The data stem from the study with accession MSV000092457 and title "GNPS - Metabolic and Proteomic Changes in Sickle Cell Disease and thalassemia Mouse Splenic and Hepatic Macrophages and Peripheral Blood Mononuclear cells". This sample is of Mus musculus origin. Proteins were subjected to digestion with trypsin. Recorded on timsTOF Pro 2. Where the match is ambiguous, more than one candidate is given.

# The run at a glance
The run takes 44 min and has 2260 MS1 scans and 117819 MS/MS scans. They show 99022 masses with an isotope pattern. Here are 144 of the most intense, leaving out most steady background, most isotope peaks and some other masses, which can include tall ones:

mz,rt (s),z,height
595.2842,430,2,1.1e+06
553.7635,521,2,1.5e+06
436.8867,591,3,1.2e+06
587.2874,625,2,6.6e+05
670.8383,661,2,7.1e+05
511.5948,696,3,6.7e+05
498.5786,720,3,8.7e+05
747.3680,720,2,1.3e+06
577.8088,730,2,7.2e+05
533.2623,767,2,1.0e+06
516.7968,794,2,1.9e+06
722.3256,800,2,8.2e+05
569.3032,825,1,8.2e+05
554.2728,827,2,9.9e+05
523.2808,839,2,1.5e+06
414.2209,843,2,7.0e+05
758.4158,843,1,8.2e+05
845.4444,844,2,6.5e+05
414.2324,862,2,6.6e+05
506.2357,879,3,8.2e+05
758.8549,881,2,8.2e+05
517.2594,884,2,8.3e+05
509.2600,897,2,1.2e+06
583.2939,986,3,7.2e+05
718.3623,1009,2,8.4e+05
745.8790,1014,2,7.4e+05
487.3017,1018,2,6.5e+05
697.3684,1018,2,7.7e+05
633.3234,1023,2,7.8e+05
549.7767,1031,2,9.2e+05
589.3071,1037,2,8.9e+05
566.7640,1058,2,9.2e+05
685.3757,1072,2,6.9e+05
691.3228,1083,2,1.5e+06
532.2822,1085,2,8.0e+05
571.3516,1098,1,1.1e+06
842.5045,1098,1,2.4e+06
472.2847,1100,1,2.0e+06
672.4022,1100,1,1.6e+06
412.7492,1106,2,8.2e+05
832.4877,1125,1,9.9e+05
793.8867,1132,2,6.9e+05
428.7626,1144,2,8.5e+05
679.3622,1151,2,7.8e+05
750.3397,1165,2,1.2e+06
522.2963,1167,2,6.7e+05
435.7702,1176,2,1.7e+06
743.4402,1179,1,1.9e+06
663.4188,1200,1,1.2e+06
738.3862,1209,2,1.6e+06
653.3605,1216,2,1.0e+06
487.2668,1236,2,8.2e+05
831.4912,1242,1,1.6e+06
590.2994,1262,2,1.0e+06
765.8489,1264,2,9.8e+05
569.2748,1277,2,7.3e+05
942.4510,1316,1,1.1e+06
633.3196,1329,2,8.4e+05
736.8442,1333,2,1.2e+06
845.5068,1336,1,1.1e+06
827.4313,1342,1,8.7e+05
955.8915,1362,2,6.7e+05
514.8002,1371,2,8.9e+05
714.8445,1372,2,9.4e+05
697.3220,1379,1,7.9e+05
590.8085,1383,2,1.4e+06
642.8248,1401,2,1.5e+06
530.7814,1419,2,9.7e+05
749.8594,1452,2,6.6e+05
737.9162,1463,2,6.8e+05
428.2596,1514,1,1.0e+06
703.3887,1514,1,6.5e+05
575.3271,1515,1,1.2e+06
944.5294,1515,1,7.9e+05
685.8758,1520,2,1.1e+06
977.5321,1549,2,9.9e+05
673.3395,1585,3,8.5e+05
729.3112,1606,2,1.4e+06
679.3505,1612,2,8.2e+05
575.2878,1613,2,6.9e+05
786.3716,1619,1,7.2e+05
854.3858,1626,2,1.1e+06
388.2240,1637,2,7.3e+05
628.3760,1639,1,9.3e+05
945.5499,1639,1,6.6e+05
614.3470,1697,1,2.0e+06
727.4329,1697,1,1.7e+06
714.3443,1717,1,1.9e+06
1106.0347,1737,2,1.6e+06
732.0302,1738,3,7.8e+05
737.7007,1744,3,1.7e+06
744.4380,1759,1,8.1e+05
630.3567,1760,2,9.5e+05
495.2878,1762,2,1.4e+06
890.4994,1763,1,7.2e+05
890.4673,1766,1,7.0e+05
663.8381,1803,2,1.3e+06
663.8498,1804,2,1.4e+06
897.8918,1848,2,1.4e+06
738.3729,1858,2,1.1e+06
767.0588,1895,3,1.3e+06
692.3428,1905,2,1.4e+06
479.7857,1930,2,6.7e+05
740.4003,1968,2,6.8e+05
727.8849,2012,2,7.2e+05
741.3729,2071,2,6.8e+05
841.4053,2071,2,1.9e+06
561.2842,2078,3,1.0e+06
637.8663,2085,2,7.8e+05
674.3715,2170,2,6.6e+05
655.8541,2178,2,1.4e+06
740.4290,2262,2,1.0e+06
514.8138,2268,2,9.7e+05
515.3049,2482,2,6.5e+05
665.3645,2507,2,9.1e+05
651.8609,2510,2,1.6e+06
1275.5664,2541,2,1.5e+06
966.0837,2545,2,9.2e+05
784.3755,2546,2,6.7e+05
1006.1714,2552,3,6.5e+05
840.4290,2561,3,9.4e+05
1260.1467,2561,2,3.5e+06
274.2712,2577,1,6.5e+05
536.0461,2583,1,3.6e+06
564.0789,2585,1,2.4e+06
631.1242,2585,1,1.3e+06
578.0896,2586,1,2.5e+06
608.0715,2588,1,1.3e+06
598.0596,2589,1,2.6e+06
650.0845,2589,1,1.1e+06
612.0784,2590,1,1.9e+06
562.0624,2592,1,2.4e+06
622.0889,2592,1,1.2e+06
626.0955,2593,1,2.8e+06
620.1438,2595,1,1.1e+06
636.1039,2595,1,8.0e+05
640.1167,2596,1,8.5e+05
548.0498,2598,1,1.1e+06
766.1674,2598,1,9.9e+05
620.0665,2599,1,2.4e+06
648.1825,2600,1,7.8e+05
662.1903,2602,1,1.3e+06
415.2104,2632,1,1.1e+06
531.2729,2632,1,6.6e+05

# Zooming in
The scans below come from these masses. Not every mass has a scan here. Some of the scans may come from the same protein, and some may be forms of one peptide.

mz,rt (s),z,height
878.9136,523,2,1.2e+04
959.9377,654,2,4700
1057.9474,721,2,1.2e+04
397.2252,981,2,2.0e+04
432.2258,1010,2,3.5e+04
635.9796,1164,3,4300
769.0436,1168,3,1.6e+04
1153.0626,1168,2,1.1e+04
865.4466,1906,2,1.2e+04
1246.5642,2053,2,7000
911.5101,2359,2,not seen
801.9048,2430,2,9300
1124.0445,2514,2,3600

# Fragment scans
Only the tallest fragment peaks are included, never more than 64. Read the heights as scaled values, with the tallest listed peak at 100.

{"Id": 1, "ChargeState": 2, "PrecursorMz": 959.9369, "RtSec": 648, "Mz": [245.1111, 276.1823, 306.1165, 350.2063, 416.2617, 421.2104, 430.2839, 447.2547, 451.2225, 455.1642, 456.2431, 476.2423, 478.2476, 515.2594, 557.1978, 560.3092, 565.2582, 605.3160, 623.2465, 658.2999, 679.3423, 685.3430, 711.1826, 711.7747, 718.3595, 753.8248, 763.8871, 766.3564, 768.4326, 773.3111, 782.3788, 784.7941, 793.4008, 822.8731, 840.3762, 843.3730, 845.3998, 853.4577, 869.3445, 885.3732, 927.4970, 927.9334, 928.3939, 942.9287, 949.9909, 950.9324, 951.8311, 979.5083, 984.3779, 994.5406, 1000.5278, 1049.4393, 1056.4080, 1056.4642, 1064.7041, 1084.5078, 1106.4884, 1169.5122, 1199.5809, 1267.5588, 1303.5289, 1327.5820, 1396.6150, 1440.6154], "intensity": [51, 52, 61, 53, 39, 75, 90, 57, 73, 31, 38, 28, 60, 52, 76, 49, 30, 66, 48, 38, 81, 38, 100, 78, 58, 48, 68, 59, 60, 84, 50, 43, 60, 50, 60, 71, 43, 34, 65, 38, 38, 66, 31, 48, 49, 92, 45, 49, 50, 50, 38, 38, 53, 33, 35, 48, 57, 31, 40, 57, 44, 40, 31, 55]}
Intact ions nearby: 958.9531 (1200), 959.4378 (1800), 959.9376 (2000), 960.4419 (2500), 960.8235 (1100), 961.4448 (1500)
Fragment annotation: 1169.5122 = y11, 1327.5820 = y13 +SA, 679.3423 = b6, 1267.5588 = b12, 843.3730 = b16++, 950.9324 = prec-H2O++
Shortlist:
* LVHQNSASDDAEASM[Oxidation]ISK | 90%

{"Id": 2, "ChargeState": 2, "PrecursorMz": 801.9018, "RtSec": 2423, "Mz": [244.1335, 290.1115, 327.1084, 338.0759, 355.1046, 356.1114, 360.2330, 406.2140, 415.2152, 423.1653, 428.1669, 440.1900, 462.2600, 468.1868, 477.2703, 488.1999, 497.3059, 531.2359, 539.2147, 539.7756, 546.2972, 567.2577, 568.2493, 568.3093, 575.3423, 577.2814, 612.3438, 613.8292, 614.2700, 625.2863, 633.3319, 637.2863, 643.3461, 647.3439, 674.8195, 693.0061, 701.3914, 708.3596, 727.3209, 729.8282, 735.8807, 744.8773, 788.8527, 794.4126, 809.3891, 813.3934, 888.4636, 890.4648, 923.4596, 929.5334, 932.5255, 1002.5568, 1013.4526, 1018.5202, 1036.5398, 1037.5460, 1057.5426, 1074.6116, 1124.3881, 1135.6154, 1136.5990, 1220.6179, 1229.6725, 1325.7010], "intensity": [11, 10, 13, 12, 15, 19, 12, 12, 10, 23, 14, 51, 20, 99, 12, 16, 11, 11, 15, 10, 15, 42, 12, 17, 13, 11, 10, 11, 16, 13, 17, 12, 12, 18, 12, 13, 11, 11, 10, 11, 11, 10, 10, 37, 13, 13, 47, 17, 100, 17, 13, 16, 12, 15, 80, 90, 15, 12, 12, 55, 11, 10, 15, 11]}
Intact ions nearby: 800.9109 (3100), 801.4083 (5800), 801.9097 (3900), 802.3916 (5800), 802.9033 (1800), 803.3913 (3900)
Fragment annotation: 360.2330 = y3 +GRK, 546.2972 = y5 +DA, 647.3439 = y6 +T, 794.4126 = y7 +F, 923.4596 = y8 +E, 1036.5398 = y9 +L, 1135.6154 = y10 +V, 568.3093 = y10++, 355.1046 = b3 +C[Carbamidomethyl]N[Ammonia-loss]P, 468.1868 = b4 +L, 567.2577 = b5 +V, 809.3891 = b7 +LE, 1018.5202 = y9-H2O, 338.0759 = b3-NH3, 327.1084 = a3, 1037.5460 = y9 isotope
Shortlist:
* C[Carbamidomethyl]N[Ammonia-loss]PLVLEFTDAGRK | 75%
* something else | 25%

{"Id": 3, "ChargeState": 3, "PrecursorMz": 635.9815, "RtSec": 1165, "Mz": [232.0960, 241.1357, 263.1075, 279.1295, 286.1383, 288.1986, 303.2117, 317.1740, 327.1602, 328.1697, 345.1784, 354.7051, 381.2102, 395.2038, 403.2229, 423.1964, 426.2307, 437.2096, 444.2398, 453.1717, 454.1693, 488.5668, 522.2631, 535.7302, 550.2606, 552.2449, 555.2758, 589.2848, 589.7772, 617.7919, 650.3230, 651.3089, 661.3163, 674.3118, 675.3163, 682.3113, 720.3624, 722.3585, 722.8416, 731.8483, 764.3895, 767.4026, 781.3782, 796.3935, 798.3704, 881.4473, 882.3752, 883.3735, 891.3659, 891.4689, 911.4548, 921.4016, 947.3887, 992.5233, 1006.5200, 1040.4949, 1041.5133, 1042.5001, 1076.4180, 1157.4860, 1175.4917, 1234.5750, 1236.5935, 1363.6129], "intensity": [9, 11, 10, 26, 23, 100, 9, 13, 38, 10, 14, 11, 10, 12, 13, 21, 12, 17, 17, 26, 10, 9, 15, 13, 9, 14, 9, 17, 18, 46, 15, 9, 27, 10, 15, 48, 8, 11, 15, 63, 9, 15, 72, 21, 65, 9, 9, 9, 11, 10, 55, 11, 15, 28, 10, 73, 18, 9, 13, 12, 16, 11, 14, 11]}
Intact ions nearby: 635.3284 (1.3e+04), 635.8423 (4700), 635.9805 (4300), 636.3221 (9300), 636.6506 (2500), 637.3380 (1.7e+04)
Fragment annotation: 288.1986 = y2 +IR, 403.2229 = y3 +D, 661.3163 = y5 +EE, 798.3704 = y6 +H, 911.4548 = y7 +L, 1040.4949 = y8 +E, 589.2848 = y9++ +H, 1234.5750 = y10 +G, 617.7919 = y10++, 1363.6129 = y11 +E, 682.3113 = y11++, 731.8483 = y12++ +V, 781.3782 = y13++ +V, 881.4473 = y15++ +SI, 232.0960 = b3 +SGS, 345.1784 = b4 +I, 444.2398 = b5 +V, 722.8416 = y12-H2O++, 327.1602 = b4-H2O, 426.2307 = b5-H2O, 286.1383 = internal-VEG, 423.1964 = internal-VEGH, 437.2096 = internal-GHEL, 453.1717 = internal-EGHE
Shortlist:
* SGSIVVEGHELHEEDIR | 99%

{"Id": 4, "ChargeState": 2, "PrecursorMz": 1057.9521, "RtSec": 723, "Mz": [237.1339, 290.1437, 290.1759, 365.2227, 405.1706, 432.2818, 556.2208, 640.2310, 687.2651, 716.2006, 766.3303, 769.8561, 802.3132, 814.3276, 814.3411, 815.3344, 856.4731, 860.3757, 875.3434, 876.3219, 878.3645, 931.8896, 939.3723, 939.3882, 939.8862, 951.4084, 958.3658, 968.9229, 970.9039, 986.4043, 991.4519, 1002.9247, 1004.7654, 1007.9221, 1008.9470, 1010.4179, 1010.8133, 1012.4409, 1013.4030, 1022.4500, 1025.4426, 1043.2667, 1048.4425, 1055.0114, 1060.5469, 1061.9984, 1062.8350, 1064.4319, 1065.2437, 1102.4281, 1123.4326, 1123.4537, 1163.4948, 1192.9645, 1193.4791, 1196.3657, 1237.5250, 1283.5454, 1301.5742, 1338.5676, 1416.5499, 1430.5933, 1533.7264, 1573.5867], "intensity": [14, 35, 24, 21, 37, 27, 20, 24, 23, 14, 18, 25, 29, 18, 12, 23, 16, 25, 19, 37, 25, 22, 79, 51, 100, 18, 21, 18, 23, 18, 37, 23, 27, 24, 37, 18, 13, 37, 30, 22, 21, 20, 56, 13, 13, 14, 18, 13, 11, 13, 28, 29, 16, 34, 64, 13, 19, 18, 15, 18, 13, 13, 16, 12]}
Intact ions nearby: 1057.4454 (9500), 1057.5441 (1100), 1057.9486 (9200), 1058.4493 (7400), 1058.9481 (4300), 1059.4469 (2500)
Fragment annotation: no assignments
Shortlist: unknown
Part of the spectrum fits: VHKEC[Carbamidomethyl]C[Carbamidomethyl]HGDLLEC[Carbamidomethyl]ADDR [z=2] - 237.1339 = b2, 290.1437 = y2, 405.1706 = y3, 814.3276 = b6, 878.3645 = y7, 991.4519 = y8, 1163.4948 = y10

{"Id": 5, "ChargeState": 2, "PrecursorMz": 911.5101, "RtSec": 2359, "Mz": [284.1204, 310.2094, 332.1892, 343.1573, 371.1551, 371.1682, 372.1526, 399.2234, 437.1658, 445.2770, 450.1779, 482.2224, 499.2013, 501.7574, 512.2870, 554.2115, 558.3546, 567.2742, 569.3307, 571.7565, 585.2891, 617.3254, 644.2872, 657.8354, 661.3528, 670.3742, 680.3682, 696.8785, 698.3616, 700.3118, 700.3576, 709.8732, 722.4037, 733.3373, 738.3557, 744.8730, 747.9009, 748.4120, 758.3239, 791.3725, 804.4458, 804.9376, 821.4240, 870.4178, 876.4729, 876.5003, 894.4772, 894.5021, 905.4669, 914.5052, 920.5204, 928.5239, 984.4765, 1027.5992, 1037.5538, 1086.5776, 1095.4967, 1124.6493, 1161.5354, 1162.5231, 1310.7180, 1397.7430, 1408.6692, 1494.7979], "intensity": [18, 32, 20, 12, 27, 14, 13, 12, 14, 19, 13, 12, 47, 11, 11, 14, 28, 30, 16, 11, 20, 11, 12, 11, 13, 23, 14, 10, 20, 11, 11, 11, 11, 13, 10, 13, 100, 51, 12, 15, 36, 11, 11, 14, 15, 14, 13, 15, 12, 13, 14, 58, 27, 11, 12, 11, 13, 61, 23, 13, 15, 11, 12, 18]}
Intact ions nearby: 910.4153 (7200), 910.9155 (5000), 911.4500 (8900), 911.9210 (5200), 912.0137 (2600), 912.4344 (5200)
Fragment annotation: 332.1892 = y3 +ANK, 445.2770 = y4 +L, 558.3546 = y5 +L, 928.5239 = y8 +PC[Carbamidomethyl]L, 1027.5992 = y9 +V, 1124.6493 = y10 +P, 1310.7180 = y12 +GE, 1397.7430 = y13 +S, 1494.7979 = y14 +P, 747.9009 = y14++, 804.4458 = y15++ +L, 569.3307 = b6, 698.3616 = b7 +E, 894.5021 = b9 +PV, 310.2094 = b3-H2O, 680.3682 = b7-H2O, 876.4729 = b9-H2O, 670.3742 = a7, 371.1551 = internal-PSGE, 399.2234 = internal-TLPS, 567.2742 = internal-PSGEPV
Shortlist:
* LTLPSGEPVPC[Carbamidomethyl]LLLANK | 99%

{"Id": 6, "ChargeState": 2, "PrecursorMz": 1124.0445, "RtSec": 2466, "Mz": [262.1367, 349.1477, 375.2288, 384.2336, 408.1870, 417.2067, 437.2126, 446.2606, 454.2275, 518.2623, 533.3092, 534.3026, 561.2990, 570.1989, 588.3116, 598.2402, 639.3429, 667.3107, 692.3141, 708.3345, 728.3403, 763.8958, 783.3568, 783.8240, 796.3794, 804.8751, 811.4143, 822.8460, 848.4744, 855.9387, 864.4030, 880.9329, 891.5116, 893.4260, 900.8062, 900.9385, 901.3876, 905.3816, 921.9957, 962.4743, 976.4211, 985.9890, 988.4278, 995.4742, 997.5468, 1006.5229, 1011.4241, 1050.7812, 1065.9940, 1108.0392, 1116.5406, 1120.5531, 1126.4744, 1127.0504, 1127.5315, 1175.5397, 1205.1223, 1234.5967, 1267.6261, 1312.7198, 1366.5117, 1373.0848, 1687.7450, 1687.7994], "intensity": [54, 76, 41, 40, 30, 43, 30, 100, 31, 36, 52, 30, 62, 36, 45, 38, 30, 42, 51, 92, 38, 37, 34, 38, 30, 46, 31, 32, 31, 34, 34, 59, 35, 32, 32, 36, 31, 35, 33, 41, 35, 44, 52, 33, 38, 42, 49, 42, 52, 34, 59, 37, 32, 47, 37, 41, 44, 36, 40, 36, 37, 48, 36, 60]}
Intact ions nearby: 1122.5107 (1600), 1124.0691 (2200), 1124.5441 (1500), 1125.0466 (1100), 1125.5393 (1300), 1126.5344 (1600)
Fragment annotation: 262.1367 = y2 +DK, 375.2288 = y3 +L, 446.2606 = y4 +A, 1006.5229 = y10, 1120.5531 = y11 +N, 1234.5967 = y12 +N, 893.4260 = y17++, 349.1477 = b3 +YNA, 561.2990 = b5 +LV, 708.3345 = b6 +M[Oxidation], 1127.5315 = b10, 995.4742 = b9-H2O, 533.3092 = a5
Shortlist:
* YNALVM[Oxidation]SAFNNDAGFVAALDK | 99%

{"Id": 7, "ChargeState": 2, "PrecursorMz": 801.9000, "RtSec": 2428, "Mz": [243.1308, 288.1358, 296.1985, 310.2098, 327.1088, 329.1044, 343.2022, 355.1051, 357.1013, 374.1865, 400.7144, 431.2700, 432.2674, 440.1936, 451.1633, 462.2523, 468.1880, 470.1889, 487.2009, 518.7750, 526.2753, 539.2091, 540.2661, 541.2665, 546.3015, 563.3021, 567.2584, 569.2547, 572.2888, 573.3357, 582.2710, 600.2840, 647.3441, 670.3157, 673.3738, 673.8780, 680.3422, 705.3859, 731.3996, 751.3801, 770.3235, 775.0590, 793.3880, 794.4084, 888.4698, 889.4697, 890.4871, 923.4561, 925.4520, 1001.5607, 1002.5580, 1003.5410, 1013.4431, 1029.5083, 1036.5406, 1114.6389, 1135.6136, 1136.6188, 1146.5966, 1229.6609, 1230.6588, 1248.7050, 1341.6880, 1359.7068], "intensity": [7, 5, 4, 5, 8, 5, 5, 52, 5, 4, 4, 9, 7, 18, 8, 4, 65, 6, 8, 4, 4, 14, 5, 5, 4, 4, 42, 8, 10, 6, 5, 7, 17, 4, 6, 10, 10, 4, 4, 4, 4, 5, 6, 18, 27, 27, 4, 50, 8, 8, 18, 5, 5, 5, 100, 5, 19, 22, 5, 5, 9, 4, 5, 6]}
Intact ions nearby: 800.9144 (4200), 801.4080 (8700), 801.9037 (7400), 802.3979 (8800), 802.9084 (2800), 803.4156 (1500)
Fragment annotation: 431.2700 = y4, 546.3015 = y5 +D, 647.3441 = y6 +T, 794.4084 = y7 +F, 923.4561 = y8 +E, 1036.5406 = y9 +L, 518.7750 = y9++, 1135.6136 = y10 +V, 1248.7050 = y11 +L, 673.3738 = y12++ +P, 355.1051 = b3 +C[Carbamidomethyl]N[Ammonia-loss]P, 468.1880 = b4 +L, 567.2584 = b5 +V, 680.3422 = b6 +L, 343.2022 = y3-NH3, 451.1633 = b4-NH3, 327.1088 = a3, 440.1936 = a4, 793.3880 = prec-NH3++, 310.2098 = internal-PLV, 673.8780 = y12++ isotope, 1136.6188 = y10 isotope
Shortlist:
* C[Carbamidomethyl]N[Ammonia-loss]PLVLEFTDAGRK | 90%

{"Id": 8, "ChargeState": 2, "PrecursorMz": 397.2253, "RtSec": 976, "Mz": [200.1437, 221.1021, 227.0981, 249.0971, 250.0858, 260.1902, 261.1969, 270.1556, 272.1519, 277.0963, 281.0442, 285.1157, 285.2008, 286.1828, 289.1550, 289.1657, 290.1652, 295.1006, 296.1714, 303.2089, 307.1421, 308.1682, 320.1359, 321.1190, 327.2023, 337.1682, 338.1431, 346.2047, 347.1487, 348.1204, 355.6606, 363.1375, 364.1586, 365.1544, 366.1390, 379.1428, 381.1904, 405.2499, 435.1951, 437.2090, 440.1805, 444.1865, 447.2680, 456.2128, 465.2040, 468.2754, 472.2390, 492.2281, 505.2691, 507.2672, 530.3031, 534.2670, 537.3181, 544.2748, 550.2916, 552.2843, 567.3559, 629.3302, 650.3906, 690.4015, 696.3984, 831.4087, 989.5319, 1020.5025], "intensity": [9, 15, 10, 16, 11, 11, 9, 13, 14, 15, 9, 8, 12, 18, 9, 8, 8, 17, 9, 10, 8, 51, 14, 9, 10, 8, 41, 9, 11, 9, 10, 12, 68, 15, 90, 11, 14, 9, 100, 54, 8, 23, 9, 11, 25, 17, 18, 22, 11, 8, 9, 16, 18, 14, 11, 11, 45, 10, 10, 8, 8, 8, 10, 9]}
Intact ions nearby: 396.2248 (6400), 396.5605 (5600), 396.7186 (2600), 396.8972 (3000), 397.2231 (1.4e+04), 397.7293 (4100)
Fragment annotation: no assignments
Shortlist: unidentified

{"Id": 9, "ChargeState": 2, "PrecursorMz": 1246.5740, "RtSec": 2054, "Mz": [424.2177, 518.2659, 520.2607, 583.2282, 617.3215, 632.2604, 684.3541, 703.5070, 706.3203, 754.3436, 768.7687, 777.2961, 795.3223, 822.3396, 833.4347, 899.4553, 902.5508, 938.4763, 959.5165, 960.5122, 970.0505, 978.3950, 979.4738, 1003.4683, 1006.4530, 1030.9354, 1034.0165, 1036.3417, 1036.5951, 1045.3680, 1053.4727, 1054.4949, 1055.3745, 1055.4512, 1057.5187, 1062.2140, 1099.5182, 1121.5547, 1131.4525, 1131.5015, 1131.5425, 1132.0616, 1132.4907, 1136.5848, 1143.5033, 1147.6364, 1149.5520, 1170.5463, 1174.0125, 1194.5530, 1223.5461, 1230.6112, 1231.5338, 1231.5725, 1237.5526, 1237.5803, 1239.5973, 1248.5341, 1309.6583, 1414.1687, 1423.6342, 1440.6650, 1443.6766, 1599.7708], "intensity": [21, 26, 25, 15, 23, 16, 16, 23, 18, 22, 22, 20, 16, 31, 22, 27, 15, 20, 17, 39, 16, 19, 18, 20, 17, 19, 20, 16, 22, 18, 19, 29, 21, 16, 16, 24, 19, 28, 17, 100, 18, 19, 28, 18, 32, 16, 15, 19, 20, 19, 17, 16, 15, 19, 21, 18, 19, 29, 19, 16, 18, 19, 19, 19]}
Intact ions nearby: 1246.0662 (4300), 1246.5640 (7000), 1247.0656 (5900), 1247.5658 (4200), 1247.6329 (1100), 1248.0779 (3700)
Fragment annotation: 424.2177 = y3 +NYK, 1143.5033 = y9, 1440.6650 = y12 +PLS, 1131.5015 = y20++, 1423.6342 = y12-NH3, 1237.5526 = prec-H2O++
Shortlist:
* VMPFSTAC[Carbamidomethyl]GTPLSNFESNQNYK | 60%
* something else | 40%

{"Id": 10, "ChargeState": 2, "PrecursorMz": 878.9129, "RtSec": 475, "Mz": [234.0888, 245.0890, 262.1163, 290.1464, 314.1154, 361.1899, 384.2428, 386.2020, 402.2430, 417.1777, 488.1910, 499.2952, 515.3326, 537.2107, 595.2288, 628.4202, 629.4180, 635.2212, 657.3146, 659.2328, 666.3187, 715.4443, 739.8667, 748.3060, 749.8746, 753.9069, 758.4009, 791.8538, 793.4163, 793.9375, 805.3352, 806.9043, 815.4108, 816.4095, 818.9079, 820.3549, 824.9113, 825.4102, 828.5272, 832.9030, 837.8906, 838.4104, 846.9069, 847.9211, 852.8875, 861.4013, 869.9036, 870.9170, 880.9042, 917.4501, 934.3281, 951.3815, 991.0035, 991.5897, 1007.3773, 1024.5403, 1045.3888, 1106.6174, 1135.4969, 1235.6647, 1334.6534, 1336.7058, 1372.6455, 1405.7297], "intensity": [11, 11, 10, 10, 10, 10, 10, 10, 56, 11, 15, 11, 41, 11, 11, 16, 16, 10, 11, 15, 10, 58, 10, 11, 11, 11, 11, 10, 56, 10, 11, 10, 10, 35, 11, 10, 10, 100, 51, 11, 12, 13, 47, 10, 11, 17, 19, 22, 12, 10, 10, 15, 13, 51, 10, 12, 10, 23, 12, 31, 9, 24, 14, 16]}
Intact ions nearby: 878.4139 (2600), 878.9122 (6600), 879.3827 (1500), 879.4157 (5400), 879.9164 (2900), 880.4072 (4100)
Fragment annotation: no assignments
Shortlist: unidentified

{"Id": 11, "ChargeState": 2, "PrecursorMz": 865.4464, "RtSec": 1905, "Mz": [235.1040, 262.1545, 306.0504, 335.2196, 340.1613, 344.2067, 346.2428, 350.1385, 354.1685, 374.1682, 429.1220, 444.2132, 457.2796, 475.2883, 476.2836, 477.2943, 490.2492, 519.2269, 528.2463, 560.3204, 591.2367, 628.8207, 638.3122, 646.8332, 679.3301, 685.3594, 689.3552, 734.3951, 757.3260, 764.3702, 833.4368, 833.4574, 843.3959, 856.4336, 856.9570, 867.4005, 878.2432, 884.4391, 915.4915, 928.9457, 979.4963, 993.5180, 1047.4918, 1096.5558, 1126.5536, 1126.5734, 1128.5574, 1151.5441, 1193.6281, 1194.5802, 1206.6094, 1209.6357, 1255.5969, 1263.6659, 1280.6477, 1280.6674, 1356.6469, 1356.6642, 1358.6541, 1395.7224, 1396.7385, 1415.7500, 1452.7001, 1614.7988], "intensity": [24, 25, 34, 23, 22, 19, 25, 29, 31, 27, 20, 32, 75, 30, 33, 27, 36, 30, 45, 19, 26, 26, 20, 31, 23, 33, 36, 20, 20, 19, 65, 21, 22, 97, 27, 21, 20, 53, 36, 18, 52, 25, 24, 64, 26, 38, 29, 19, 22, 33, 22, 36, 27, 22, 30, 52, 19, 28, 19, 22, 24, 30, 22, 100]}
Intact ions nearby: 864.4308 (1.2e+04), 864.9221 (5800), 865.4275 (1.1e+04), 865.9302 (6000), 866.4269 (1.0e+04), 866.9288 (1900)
Fragment annotation: 528.2463 = y4, 979.4963 = y8, 490.2492 = y8++, 1126.5536 = y9 +F, 1255.5969 = y10 +E, 1356.6469 = y11 +T, 475.2883 = b4, 915.4915 = y8-CH4SO, 1452.7001 = y12-NH3, 457.2796 = b4-H2O, 346.2428 = a3, 856.4336 = prec-H2O++, 374.1682 = internal-EFP
Shortlist:
* LFITEFPKPEFM[Oxidation]SK | 90%

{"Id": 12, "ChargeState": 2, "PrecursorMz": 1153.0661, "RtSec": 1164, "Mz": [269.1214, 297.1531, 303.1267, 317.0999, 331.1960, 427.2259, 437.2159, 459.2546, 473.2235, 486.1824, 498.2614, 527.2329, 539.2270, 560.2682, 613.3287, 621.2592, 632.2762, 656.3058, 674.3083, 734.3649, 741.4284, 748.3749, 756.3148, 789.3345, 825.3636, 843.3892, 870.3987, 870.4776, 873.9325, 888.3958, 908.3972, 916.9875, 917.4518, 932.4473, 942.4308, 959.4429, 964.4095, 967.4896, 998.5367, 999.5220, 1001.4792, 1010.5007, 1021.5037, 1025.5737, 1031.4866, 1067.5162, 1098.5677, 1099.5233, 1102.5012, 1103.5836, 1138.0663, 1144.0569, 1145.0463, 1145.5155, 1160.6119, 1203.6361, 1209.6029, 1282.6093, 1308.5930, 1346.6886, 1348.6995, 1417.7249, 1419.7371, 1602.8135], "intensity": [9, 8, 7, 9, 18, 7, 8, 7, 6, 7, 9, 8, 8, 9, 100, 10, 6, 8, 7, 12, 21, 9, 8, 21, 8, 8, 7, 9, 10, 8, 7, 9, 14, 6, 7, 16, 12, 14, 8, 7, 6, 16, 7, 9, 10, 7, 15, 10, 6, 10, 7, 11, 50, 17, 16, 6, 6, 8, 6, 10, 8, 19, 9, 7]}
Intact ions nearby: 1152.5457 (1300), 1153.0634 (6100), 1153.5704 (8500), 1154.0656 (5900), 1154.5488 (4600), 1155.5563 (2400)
Fragment annotation: 331.1960 = y3 +SPK, 459.2546 = y4 +Q, 613.3287 = y6 +PG, 741.4284 = y7 +K, 1160.6119 = y10 +YQQ, 1346.6886 = y11 +W, 1417.7249 = y12 +A, 560.2682 = b6, 674.3083 = b7 +N, 789.3345 = b8 +D, 888.3958 = b9 +V, 959.4429 = b10 +A, 1145.5155 = b11 +W, 1308.5930 = b12 +Y, 1031.4866 = b19++, 498.2614 = y5-H2O, 1001.4792 = y18-NH3++, 269.1214 = b3-H2O, 656.3058 = b7-H2O, 870.3987 = b9-H2O, 942.4308 = b10-NH3, 1144.0569 = prec-H2O++
Shortlist:
* ASQSVSNDVAWYQQKPGQSPK | 99%

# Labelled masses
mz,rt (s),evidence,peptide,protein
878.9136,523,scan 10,unassigned,-
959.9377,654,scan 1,LVHQNSASDDAEASM[Oxidation]ISK,Cul1
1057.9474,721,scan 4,unassigned,-
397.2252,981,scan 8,unassigned,-
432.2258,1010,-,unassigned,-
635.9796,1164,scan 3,SGSIVVEGHELHEEDIR,Iars1
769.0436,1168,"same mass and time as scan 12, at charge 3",ASQSVSNDVAWYQQKPGQSPK,Igkv6-32
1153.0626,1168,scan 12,ASQSVSNDVAWYQQKPGQSPK,Igkv6-32
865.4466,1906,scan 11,LFITEFPKPEFM[Oxidation]SK,Prkag1
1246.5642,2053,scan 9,VMPFSTAC[Carbamidomethyl]GTPLSNFESNQNYK (uncertain),"Iars1, if the peptide is right"
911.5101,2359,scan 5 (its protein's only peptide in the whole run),LTLPSGEPVPC[Carbamidomethyl]LLLANK,Rab29 (rests on one peptide)
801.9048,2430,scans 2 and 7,C[Carbamidomethyl]N[Ammonia-loss]PLVLEFTDAGRK,env
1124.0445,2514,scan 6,YNALVM[Oxidation]SAFNNDAGFVAALDK,Cul1

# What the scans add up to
- Scans 1 and 6: 2 peptides of Cullin-1 (Cul1, Q9WTX6). These scans cover residues 377-397 and 474-491 of its 776 residues.